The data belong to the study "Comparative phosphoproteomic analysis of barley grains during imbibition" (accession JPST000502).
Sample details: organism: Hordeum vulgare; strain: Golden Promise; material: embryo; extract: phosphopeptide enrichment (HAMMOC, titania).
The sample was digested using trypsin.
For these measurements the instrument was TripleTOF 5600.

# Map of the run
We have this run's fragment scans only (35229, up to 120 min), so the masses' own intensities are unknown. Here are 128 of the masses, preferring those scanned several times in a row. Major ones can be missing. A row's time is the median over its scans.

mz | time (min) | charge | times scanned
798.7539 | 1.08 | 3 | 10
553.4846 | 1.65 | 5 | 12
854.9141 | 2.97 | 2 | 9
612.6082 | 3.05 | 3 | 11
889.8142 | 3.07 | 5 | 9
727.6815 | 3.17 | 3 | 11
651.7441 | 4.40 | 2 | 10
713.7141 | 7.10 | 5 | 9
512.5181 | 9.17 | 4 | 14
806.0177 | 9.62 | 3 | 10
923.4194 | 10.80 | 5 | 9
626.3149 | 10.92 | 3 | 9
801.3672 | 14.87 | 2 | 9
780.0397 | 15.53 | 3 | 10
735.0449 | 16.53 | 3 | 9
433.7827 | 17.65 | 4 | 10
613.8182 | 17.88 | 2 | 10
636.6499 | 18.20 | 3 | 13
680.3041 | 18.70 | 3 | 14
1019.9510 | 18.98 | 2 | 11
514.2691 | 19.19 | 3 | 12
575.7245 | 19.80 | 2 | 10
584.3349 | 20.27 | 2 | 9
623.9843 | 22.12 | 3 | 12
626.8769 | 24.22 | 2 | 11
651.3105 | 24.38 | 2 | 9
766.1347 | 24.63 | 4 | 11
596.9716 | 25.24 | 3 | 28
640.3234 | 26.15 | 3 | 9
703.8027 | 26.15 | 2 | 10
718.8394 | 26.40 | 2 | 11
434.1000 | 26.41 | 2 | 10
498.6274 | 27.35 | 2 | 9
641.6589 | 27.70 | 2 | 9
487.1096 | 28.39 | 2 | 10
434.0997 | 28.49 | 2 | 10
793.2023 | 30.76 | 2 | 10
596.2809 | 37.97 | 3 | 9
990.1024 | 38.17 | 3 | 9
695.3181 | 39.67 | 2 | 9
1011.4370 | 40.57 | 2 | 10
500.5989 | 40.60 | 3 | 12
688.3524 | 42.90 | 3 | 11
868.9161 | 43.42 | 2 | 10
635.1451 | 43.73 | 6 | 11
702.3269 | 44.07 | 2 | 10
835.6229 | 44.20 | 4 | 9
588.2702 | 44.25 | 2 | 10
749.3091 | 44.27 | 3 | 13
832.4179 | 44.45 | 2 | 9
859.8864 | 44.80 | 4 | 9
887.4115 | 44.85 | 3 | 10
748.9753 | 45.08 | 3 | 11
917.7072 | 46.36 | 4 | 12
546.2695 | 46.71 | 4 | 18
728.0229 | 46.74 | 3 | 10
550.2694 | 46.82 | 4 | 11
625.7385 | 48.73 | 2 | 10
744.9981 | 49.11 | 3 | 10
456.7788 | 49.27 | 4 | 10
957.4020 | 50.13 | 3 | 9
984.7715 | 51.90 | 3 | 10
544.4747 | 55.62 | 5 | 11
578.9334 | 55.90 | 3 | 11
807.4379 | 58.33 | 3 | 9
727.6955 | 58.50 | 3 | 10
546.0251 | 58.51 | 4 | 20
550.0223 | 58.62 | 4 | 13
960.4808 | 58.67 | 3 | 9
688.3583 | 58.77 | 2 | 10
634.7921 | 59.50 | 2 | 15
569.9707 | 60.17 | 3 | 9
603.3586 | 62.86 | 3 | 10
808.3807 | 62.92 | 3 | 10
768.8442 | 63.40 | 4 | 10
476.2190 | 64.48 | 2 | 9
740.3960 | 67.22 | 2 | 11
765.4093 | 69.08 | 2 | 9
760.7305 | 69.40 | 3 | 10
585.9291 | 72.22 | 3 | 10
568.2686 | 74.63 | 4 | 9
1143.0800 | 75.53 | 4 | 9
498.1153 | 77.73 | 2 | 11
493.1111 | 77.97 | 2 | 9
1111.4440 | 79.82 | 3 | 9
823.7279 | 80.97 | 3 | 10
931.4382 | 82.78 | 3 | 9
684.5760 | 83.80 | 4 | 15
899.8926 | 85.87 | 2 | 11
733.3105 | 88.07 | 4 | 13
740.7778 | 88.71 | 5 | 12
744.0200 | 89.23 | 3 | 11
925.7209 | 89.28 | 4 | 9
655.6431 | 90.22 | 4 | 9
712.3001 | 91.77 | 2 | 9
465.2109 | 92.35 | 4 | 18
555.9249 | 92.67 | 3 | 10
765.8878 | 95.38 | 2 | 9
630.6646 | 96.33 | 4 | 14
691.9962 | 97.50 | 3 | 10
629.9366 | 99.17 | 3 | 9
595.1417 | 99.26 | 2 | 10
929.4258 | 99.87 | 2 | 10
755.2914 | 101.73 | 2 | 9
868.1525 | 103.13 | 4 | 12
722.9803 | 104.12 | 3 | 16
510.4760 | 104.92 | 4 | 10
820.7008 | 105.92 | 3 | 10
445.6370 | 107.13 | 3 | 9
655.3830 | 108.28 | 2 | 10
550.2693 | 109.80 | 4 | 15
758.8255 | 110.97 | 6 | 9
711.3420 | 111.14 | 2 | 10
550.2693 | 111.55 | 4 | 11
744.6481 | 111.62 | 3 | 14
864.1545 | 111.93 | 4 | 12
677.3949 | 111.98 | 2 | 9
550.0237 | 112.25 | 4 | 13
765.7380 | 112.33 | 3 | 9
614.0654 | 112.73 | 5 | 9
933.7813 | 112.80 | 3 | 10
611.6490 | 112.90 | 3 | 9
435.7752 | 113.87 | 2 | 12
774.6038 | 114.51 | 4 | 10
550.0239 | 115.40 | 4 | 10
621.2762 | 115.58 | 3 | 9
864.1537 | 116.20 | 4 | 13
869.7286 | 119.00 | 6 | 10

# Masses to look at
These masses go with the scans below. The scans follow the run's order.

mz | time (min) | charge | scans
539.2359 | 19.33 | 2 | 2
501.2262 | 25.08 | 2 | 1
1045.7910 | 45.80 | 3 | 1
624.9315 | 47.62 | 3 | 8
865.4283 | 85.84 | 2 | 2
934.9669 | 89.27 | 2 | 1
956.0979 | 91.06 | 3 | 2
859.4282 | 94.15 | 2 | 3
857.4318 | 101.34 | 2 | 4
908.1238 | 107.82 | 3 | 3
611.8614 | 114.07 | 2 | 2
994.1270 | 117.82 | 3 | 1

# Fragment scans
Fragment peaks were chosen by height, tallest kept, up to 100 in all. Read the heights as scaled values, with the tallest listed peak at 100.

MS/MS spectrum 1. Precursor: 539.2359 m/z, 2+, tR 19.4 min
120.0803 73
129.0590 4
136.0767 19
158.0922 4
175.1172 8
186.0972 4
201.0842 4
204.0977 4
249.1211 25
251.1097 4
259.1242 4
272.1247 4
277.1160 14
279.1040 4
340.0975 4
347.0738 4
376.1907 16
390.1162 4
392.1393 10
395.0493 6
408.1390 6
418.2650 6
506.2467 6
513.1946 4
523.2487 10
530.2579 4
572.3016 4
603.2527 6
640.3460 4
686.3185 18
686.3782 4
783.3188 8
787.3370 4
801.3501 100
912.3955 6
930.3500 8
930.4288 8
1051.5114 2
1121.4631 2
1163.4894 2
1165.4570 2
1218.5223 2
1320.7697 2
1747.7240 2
Fragment assignments: 120.08 is Imm-F, 136.08 is Imm-Y, 158.09 is y1-NH3+, 175.12 is y1+, 249.12 is a2+, 277.12 is b2+, 376.19 is y3+, 392.14 is b3+, 408.14 is internal EDY, 513.19 is internal DYFS, 686.32 is y5+, 801.35 is y6+
Candidate: FEDYFSNR
Chance of being right: 98%

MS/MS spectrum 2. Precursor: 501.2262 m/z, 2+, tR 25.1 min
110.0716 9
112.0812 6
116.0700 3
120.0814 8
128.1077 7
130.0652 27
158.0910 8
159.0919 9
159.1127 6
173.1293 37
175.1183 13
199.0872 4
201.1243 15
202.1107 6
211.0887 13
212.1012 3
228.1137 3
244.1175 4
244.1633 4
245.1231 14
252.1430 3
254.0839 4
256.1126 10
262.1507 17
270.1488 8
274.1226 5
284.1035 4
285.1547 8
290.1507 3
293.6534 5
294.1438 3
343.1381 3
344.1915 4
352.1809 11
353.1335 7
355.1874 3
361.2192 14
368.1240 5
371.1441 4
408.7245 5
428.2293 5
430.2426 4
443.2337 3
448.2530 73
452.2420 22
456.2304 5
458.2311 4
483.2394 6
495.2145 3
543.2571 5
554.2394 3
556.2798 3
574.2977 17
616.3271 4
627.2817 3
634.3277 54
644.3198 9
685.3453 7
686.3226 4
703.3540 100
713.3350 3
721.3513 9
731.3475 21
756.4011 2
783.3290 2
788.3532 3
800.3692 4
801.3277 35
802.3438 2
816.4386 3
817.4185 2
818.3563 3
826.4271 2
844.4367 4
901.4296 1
Fragment assignments: 158.09 is y1-NH3+, 159.09 is Imm-W, 173.13 is a2+, 175.12 is y1+, 201.12 is b2+, 245.12 is y2-NH3+, 262.15 is y2+, 270.15 is b3-H3PO4+, 344.19 is y3-NH3+, 352.18 is y6-H3PO4++, 361.22 is y3+, 368.12 is b3+, 408.72 is y7-H3PO4++, 430.24 is y4-H2O+, 448.25 is y4+, 452.24 is parent-H3PO4++, 456.23 is b4-H3PO4+, 543.26 is b5-H3PO4+, 616.33 is y5-H2O+, 634.33 is y5+, 703.35 is y6-H3PO4+, 783.33 is y6-H2O+, 801.33 is y6+, 816.44 is y7-H3PO4+
Candidate: SLS[Phospho]WSVSR
Chance of being right: 99%

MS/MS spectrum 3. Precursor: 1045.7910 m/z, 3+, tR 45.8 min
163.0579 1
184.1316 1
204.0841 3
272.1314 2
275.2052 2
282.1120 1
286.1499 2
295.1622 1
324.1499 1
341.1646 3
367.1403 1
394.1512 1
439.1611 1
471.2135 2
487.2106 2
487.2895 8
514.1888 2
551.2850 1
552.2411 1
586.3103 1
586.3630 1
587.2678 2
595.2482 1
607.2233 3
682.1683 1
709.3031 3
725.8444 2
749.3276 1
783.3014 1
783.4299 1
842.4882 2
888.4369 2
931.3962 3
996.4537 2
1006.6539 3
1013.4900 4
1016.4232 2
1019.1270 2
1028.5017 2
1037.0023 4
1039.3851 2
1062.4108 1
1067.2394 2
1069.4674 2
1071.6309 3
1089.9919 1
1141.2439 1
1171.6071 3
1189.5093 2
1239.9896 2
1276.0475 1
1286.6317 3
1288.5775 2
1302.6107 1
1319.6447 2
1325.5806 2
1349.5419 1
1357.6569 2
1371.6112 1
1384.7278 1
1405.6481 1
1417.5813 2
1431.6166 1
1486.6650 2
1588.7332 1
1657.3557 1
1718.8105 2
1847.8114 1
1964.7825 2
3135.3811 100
Fragment assignments: 272.13 is b2+, 275.21 is y2+, 487.29 is y4+, 586.31 is y11++, 586.36 is y5+, 595.25 is b10++, 607.22 is b5+, 709.30 is b12++, 725.84 is b13-H3PO4++, 842.49 is y8+, 931.40 is b8+, 1171.61 is y11+, 1189.51 is b10+, 1239.99 is b22++, 1276.05 is b24-H3PO4++, 1286.63 is y12+, 1288.58 is b11+, 1319.64 is b12-H3PO4+, 1357.66 is y13+, 1417.58 is b12+, 1718.81 is y16+, 1847.81 is y17+, 1964.78 is b17+, 3135.38 is parent+
Candidate: RDS[Phospho]PAPINEEVEMTEADDVDNAAVPDKK
Chance of being right: 90%

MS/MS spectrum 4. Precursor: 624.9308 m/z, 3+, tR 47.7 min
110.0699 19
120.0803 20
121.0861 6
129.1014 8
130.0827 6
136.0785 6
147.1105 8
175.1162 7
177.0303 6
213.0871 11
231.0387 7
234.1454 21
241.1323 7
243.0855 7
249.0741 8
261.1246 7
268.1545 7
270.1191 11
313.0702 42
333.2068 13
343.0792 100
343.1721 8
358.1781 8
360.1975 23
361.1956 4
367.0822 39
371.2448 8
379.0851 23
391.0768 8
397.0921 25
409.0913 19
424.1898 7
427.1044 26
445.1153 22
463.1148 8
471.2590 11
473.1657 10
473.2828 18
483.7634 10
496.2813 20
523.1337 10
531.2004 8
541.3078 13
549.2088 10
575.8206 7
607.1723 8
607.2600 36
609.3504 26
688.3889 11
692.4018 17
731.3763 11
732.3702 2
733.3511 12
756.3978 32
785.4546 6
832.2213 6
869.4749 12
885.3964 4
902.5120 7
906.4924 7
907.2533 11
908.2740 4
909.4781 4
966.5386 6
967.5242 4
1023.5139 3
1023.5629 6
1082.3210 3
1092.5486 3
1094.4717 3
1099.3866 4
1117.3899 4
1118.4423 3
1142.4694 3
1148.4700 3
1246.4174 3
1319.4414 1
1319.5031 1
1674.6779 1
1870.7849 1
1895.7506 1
Fragment assignments: 129.10 is y1-H2O+, 136.08 is Imm-Y, 147.11 is y1+, 234.15 is y2+, 333.21 is y3+, 358.18 is internal PLM[Oxidation], 424.19 is internal M[Oxidation]LY, 471.26 is internal PLM[Oxidation]L, 483.76 is y8++, 496.28 is y4+, 523.13 is b2+, 609.35 is y5+, 756.40 is y6+, 832.22 is b5-H2O+, 869.47 is y7+, 907.25 is b6+, 966.54 is y8+, 1023.56 is y9+, 1099.39 is b8-H2O+, 1117.39 is b8+, 1246.42 is b9-H2O+
Candidate: NC[Glutathione]DPDGPLM[Oxidation]LYVSK
Chance of being right: 90%

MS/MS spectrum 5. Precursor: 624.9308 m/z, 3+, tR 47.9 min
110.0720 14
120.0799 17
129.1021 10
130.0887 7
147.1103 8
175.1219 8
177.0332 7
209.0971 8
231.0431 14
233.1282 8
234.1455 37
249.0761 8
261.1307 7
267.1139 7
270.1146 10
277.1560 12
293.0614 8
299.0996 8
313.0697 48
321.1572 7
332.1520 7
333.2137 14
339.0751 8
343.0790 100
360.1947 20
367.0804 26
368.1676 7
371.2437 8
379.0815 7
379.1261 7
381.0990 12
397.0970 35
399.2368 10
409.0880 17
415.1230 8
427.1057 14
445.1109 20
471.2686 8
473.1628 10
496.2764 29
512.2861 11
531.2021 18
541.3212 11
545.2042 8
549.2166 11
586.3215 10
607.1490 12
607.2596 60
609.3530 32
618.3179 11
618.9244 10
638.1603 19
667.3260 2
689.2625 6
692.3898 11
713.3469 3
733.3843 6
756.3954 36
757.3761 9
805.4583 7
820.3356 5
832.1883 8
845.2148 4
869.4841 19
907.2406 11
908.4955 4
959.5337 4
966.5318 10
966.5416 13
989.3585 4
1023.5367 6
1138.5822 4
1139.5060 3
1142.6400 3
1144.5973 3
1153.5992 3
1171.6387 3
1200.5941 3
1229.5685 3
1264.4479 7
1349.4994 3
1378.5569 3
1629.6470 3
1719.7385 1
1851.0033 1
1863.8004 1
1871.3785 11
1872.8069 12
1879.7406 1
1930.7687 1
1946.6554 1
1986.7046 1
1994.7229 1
Same precursor as scan 4 and at about the same time. Shared peaks include scan 4's y1+, y2+, y3+, y4+, y5+, y6+, y7+ and y8+.
Fragment assignments: 129.10 is y1-H2O+, 130.09 is y1-NH3+, 147.11 is y1+, 234.15 is y2+, 333.21 is y3+, 496.28 is y4+, 512.29 is y9++, 586.32 is y11-CH4SO++, 609.35 is y5+, 618.32 is y11++, 618.92 is parent-H2O+++, 638.16 is b3+, 667.33 is y12-NH3++, 756.40 is y6+, 869.48 is y7+, 907.24 is b6+, 966.53 is y8+, 1023.54 is y9+, 1138.58 is y10+, 1171.64 is y11-CH4SO+, 1264.45 is b9+
Candidate: NC[Glutathione]DPDGPLM[Oxidation]LYVSK
Chance of being right: 90%

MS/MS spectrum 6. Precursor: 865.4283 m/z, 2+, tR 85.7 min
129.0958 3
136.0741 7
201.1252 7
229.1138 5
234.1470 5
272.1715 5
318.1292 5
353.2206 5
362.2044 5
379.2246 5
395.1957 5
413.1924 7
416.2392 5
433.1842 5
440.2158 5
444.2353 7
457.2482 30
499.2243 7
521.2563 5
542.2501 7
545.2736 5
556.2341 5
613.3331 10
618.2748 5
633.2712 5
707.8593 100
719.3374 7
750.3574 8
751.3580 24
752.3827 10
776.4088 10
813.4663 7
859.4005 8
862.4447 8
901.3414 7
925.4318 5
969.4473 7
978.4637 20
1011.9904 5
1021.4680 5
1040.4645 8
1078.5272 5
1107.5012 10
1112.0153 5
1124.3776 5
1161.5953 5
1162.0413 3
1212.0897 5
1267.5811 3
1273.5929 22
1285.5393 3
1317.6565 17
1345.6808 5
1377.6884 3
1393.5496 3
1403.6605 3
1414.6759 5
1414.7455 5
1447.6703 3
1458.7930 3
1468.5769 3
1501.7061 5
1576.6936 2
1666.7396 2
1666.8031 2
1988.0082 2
Fragment assignments: 136.07 is Imm-Y, 201.13 is a2+, 229.11 is b2+, 395.20 is b4-H2O+, 413.19 is b4+, 440.22 is y5-NH3+, 457.25 is y5+, 613.33 is y7+, 707.86 is y13++, 751.36 is y14++, 752.38 is b7+, 776.41 is y8+, 978.46 is y9+, 1107.50 is y10+, 1273.59 is b11+, 1317.66 is y12+, 1414.68 is y13+, 1501.71 is y14+
Candidate: DISPPLEW[Oxidation]YGVPGGAR
Chance of being right: 90%

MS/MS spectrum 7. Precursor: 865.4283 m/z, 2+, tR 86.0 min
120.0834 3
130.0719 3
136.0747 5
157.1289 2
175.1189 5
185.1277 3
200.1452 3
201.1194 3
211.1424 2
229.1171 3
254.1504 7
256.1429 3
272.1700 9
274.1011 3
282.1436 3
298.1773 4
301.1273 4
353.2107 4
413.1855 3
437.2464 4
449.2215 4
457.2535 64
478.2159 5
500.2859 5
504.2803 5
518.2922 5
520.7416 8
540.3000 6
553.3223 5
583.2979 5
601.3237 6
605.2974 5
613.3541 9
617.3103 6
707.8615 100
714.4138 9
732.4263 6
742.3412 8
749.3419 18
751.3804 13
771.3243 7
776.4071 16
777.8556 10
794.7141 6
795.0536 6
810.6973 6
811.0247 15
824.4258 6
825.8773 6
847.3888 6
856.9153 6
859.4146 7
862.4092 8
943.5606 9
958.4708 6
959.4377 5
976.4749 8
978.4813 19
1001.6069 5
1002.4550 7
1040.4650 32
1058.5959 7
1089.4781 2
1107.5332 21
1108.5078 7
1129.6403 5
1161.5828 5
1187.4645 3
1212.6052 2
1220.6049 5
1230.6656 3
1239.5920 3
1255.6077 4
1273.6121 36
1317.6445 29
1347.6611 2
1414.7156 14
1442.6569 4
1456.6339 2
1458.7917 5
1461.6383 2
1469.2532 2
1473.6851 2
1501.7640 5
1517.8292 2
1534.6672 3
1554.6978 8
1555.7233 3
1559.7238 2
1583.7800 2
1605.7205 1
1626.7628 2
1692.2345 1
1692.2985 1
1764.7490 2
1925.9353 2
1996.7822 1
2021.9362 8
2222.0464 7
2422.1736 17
Same precursor as scan 6 and at about the same time. The peaks in common include scan 6's b2+, b11+, y5+, y8+, y9+, y12+ and y13++.
Fragment assignments: 136.07 is Imm-Y, 175.12 is y1+, 201.12 is a2+, 211.14 is internal PL, 229.12 is b2+, 254.15 is internal GVP, 282.14 is internal SPP, 298.18 is internal ISP, 457.25 is y5+, 707.86 is y13++, 751.38 is y14++, 776.41 is y8+, 856.92 is parent-NH3++, 978.48 is y9+, 1107.53 is y10+, 1220.60 is y11+, 1255.61 is b11-H2O+, 1273.61 is b11+, 1317.64 is y12+, 1414.72 is y13+, 1501.76 is y14+, 1555.72 is b15+
Candidate: DISPPLEW[Oxidation]YGVPGGAR
Chance of being right: 90%

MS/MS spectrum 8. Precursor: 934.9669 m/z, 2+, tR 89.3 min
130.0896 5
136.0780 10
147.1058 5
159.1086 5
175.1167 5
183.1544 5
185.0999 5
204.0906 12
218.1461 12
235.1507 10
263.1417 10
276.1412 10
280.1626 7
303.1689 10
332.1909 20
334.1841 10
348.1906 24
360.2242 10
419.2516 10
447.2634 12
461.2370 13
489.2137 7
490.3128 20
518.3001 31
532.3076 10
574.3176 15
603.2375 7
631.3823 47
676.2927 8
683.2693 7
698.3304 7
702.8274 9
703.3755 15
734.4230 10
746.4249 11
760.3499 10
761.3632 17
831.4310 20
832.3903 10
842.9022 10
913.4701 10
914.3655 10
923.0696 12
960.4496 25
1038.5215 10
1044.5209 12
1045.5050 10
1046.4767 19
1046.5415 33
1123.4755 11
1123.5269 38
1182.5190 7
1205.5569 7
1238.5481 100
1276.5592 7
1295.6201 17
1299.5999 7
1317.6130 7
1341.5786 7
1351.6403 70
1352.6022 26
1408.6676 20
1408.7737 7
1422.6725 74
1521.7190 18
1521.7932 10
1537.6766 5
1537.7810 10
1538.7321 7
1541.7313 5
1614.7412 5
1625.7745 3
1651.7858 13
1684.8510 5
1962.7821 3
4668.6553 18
Fragment assignments: 136.08 is Imm-Y, 218.15 is y2+, 332.19 is y3+, 348.19 is b3+, 447.26 is b4+, 461.24 is y4+, 518.30 is b5+, 574.32 is y5+, 631.38 is b6+, 702.83 is y12-H2O++, 703.38 is y6+, 761.36 is y13++, 831.43 is y7+, 842.90 is y14++, 960.45 is y8+, 1038.52 is b9+, 1123.53 is y9+, 1238.55 is y10+, 1295.62 is b11+, 1351.64 is y11+, 1422.67 is y12+, 1521.72 is y13+, 1651.79 is b14+
Candidate: LAYVALDYEQELENAK
Chance of being right: 99%

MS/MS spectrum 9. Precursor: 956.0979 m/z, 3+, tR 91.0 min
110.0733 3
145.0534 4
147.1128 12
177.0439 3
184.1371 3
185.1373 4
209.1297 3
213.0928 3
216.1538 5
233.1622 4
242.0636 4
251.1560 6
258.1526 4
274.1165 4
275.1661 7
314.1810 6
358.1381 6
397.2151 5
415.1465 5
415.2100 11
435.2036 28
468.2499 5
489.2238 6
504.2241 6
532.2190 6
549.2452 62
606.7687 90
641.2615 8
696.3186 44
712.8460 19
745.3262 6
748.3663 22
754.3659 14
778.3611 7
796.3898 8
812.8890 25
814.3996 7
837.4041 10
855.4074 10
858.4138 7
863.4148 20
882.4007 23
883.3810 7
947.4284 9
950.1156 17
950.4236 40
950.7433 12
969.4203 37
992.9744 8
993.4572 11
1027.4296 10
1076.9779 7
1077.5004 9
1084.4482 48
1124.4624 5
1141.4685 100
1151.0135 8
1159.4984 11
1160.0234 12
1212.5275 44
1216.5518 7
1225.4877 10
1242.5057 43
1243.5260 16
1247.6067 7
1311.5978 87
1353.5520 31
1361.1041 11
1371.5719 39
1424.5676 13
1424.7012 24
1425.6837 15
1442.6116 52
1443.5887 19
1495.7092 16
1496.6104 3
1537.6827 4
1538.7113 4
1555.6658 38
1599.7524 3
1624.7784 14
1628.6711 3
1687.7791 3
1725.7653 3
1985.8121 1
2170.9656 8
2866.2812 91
Fragment assignments: 110.07 is Imm-H, 147.11 is y1+, 274.12 is internal SW, 275.17 is y2+, 358.14 is internal GDNA, 435.20 is y3+, 532.22 is y4-NH3+, 549.25 is y4+, 606.77 is b11++, 641.26 is b5+, 696.32 is y5+, 712.85 is b13++, 748.37 is b14++, 754.37 is b6+, 778.36 is y13++, 812.89 is b15++, 837.40 is b7-H2O+, 855.41 is b7+, 863.41 is b16++, 882.40 is y6+, 950.42 is parent-NH3+++, 969.42 is y7+, 1076.98 is b20-H2O++, 1077.50 is b10-CH4SO+, 1084.45 is y8+, 1124.46 is b10-NH3+, 1141.47 is y9+, 1151.01 is b21-NH3++, 1212.53 is b11+, 1216.55 is b22++, 1225.49 is y10-NH3+, 1242.51 is y10+, 1247.61 is b12-CH4SO+, 1311.60 is b12+, 1353.55 is y11-H2O+, 1371.57 is y11+, 1424.57 is y12-H2O+, 1424.70 is b13+, 1442.61 is y12+, 1495.71 is b14+, 1537.68 is y13-H2O+, 1555.67 is y13+, 1624.78 is b15+, 1725.77 is y15+, 2170.97 is b20+, 2866.28 is parent+
Candidate: HIQDM[Oxidation]LTGDNAVLAETGDSWFNC[Carbamidomethyl]QK
Chance of being right: 99%

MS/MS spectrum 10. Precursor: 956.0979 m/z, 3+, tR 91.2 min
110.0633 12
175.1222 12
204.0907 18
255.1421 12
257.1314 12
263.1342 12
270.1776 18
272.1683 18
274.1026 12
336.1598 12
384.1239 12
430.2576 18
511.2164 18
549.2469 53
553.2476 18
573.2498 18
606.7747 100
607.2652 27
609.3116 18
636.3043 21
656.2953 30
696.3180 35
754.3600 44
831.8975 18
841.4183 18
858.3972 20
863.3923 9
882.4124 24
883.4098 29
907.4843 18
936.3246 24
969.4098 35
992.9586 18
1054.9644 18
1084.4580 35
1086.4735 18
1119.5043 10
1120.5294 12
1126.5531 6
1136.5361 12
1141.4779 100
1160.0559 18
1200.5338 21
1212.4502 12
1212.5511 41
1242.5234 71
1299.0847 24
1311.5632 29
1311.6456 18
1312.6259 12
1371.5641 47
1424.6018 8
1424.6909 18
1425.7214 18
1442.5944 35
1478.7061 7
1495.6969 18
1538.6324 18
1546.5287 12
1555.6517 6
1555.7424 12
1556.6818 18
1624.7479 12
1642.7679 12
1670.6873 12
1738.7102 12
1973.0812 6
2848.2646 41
Same precursor as scan 9 and at about the same time. Shared peaks include that scan's b15+, y4+, y5+, y7+, y8+, y10+, y11+ and y12+.
Fragment assignments: 274.10 is internal TGD, 549.25 is y4+, 606.77 is b11++, 656.30 is b12++, 696.32 is y5+, 754.36 is b6+, 863.39 is b16++, 883.41 is b17-NH3++, 969.41 is y7+, 992.96 is b19++, 1084.46 is y8+, 1141.48 is b10+, 1212.55 is b11+, 1242.52 is y10+, 1371.56 is y11+, 1424.60 is y12-H2O+, 1424.69 is b13+, 1442.59 is y12+, 1478.71 is b14-NH3+, 1495.70 is b14+, 1538.63 is y13-NH3+, 1624.75 is b15+
Candidate: HIQDM[Oxidation]LTGDNAVLAETGDSWFNC[Carbamidomethyl]QK
Chance of being right: 99%

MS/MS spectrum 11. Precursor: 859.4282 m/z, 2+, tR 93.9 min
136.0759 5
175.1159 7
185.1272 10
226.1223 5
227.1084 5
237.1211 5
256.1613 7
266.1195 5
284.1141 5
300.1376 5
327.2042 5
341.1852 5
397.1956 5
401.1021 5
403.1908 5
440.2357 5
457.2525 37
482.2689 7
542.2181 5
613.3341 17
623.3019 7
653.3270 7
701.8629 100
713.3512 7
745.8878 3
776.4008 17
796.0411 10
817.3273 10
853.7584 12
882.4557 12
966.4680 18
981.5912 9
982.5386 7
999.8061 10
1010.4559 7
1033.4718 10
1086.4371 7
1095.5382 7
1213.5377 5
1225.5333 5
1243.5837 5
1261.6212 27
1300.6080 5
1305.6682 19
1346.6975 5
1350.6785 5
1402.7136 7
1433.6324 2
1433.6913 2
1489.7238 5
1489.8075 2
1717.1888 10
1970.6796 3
Relative to scan 6, the neutral mass is about 12.00 Da lighter. Recurring here: scan 6's y5+, y7+ and y8+. Shifted by that mass, divided by the ion's charge: that scan's y9+ to 966.47, y12+ to 1305.67, y13++ to 701.86, y14+ to 1489.72.
Fragment assignments: 136.08 is Imm-Y, 175.12 is y1+, 457.25 is y5+, 613.33 is y7+, 653.33 is y12++, 701.86 is y13++, 776.40 is y8+, 966.47 is y9+, 1095.54 is y10+, 1243.58 is b11-H2O+, 1261.62 is b11+, 1305.67 is y12+, 1402.71 is y13+, 1489.72 is y14+
Candidate: DISPPLEW[Trp->Kynurenin]YGVPGGAR
Chance of being right: 90%

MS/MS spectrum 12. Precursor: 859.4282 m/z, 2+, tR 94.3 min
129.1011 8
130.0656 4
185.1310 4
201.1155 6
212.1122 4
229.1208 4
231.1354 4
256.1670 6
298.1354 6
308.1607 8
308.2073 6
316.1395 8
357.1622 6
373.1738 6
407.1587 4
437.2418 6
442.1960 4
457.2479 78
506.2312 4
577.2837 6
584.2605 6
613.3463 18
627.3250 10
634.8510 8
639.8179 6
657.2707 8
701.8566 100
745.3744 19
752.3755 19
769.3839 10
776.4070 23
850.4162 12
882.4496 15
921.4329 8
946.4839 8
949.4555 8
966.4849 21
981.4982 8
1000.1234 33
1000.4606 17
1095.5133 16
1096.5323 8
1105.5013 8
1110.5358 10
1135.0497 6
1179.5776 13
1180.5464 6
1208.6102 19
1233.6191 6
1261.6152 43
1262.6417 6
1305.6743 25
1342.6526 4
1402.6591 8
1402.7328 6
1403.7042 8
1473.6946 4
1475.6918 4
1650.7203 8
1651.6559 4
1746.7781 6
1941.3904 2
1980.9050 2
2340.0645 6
Same precursor as scan 11 and at about the same time. The peaks in common include that scan's y5+, y7+, y8+, y9+, y10+, y12+, y13+ and y13++.
Fragment assignments: 229.12 is b2+, 298.14 is b3-H2O+, 437.24 is internal PPLE, 457.25 is y5+, 613.35 is y7+, 701.86 is y13++, 745.37 is y14++, 752.38 is b7+, 776.41 is y8+, 850.42 is parent-H2O++, 949.46 is y9-NH3+, 966.48 is y9+, 1095.51 is y10+, 1105.50 is b9+, 1208.61 is y11+, 1233.62 is a11+, 1261.62 is b11+, 1305.67 is y12+, 1402.73 is y13+
Candidate: DISPPLEW[Trp->Kynurenin]YGVPGGAR
Chance of being right: 90%

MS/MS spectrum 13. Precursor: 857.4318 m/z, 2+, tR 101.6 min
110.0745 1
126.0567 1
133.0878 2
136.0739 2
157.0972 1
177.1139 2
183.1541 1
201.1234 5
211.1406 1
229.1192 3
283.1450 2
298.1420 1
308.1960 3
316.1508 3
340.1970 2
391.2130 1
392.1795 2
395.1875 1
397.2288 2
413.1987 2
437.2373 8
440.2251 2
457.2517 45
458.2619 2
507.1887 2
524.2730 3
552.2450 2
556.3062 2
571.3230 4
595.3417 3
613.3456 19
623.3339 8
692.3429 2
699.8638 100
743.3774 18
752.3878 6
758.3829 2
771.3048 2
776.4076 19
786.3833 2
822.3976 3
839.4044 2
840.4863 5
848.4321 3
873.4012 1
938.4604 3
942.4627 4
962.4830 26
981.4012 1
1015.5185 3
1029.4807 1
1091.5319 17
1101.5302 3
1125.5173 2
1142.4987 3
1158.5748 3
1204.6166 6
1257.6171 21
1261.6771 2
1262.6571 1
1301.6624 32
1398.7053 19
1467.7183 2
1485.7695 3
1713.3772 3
Relative to scan 11, this peptide measures about 3.99 Da lighter. Recurring here: that scan's y5+, y7+ and y8+. Shifted by that mass: scan 11's b11+ to 1257.62, y9+ to 962.48, y10+ to 1091.53, y12+ to 1301.66, y13+ to 1398.71.
Fragment assignments: 136.07 is Imm-Y, 157.10 is internal GV, 201.12 is a2+, 229.12 is b2+, 298.14 is b3-H2O+, 308.20 is internal PPL, 316.15 is b3+, 395.19 is b4-H2O+, 413.20 is b4+, 437.24 is internal PPLE, 440.23 is y5-NH3+, 457.25 is y5+, 595.34 is a6+, 613.35 is y7+, 623.33 is b6+, 699.86 is y13++, 743.38 is y14++, 752.39 is b7+, 776.41 is y8+, 786.38 is internal PPLEWY, 848.43 is parent-H2O++, 938.46 is b8+, 962.48 is y9+, 1091.53 is y10+, 1101.53 is b9+, 1204.62 is y11+, 1257.62 is b11+, 1301.66 is y12+, 1398.71 is y13+, 1467.72 is y14-H2O+, 1485.77 is y14+
Candidate: DISPPLEWYGVPGGAR
Chance of being right: 99%

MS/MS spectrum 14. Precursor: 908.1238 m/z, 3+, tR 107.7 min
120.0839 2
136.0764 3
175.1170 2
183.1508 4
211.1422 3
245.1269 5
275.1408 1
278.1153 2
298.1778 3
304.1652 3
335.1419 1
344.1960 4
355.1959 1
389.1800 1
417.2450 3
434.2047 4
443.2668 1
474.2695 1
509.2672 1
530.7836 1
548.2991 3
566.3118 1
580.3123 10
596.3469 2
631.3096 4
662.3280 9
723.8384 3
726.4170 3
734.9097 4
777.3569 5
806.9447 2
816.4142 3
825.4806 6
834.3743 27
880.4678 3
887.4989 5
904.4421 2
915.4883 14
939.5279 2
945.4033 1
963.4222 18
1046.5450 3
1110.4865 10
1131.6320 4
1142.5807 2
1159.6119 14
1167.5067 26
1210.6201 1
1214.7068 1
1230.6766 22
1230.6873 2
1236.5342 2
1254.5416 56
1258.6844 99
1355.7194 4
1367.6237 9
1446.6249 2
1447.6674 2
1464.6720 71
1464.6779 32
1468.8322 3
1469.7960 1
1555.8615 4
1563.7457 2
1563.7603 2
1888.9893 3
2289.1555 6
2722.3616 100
Fragment assignments: 136.08 is Imm-Y, 175.12 is y1+, 183.15 is internal PI-CO, 211.14 is internal PI, 245.13 is internal PF, 278.12 is internal YN, 298.18 is internal PIS, 304.17 is y2+, 344.20 is internal VPF, 355.20 is internal PISG, 389.18 is y6++, 417.25 is y3+, 434.20 is b4+, 443.27 is internal VPFV, 580.31 is b10++, 631.31 is internal PISGFE, 662.33 is y5+, 723.84 is y13-H2O++, 726.42 is internal PDK[Trimethyl]VPF, 734.91 is b13++, 777.36 is y6+, 806.94 is b15++, 816.41 is b7+, 834.37 is y7+, 880.47 is b16++, 887.50 is a8+, 904.44 is y16++, 915.49 is b8+, 945.40 is y8-H2O+, 963.42 is y8+, 1110.49 is y9+, 1142.58 is b10-NH3+, 1159.61 is b10+, 1167.51 is y10+, 1230.69 is a11+, 1236.53 is y11-H2O+, 1254.54 is y11+, 1258.68 is b11+, 1355.72 is b12+, 1367.62 is y12+, 1447.67 is y13-NH3+, 1464.68 is y13+, 1468.83 is b13+, 1555.86 is b14+, 1563.75 is y14+, 1888.99 is b17+, 2289.16 is y20+, 2722.36 is parent+
Candidate: VGYNPDK[Trimethyl]VPFVPISGFEGDNMIER
Chance of being right: 85%

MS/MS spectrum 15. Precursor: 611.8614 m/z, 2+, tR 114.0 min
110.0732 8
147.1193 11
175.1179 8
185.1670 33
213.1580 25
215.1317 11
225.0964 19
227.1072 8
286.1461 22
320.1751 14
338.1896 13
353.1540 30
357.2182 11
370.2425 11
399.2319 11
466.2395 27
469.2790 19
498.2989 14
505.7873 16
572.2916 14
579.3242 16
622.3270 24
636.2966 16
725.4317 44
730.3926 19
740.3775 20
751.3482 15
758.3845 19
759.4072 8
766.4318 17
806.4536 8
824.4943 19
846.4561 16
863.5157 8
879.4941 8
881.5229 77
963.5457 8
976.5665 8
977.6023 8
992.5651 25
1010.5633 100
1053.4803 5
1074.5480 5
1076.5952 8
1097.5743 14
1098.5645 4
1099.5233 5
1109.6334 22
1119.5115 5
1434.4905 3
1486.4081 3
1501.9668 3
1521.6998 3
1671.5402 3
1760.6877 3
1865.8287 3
Fragment assignments: 110.07 is Imm-H, 185.17 is a2+, 213.16 is b2+, 225.10 is internal SH, 370.24 is y3-H2O+, 466.24 is internal LSHQ, 498.30 is b5+, 505.79 is y9++, 725.43 is y6+, 824.49 is y7+, 863.52 is y8-H2O+, 881.52 is y8+, 992.57 is y9-H2O+, 1010.56 is y9+, 1076.60 is b10+, 1109.63 is y10+
Candidate: IVEGVLSHQLK
Chance of being right: 99%

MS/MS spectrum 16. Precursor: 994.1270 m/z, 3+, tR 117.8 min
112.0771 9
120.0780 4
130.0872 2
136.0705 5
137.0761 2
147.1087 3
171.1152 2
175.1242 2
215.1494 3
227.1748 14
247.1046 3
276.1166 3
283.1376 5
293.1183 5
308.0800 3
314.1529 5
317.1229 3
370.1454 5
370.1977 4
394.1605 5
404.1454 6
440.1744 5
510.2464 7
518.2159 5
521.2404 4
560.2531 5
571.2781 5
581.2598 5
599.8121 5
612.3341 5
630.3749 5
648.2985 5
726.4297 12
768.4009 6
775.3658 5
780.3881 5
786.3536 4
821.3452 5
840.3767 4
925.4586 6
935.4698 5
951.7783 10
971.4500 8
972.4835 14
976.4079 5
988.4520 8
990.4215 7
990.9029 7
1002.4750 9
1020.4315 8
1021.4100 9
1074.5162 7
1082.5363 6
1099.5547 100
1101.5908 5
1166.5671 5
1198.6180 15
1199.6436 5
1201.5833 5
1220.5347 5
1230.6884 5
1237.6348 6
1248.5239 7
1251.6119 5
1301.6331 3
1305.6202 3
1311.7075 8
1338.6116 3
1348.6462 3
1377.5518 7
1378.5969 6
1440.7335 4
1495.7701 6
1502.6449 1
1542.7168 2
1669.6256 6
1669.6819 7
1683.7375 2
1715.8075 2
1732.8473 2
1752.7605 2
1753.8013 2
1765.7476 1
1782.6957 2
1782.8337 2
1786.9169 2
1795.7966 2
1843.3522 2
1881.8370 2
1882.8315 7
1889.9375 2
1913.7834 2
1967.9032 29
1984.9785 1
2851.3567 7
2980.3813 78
Fragment assignments: 120.08 is Imm-F, 130.09 is y1-NH3+, 571.28 is y5+, 599.81 is y11++, 775.37 is y7+, 988.45 is parent-NH3+++, 1021.41 is b7+, 1082.54 is y10-NH3+, 1099.55 is y10+, 1198.62 is y11+, 1201.58 is y22++, 1248.52 is b10+, 1311.71 is y12+, 1377.55 is b11+, 1440.73 is y13+, 1669.68 is b13+, 1715.81 is y15-NH3+, 1732.85 is y15+, 1881.84 is b15+
Candidate: C[Glutathione]VAALEEAGVEYELVPINFGTGEHK
Chance of being right: 20%
Close rivals: C[Glutathione]VAALEEAGVEYEIVPINFGTGEHK (20%)
Leucine and isoleucine cannot be told apart here.

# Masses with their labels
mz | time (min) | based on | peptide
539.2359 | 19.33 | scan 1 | FEDYFSNR
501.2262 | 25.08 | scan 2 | SLS[Phospho]WSVSR
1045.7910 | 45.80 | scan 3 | RDS[Phospho]PAPINEEVEMTEADDVDNAAVPDKK
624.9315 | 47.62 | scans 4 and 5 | NC[Glutathione]DPDGPLM[Oxidation]LYVSK
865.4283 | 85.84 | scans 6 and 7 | DISPPLEW[Oxidation]YGVPGGAR
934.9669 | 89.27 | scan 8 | LAYVALDYEQELENAK
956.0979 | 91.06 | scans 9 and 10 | HIQDM[Oxidation]LTGDNAVLAETGDSWFNC[Carbamidomethyl]QK
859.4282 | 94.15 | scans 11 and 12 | DISPPLEW[Trp->Kynurenin]YGVPGGAR
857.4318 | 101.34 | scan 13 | DISPPLEWYGVPGGAR
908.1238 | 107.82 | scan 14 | VGYNPDK[Trimethyl]VPFVPISGFEGDNMIER
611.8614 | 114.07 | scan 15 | IVEGVLSHQLK
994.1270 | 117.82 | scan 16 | C[Glutathione]VAALEEAGVEYELVPINFGTGEHK (only a guess)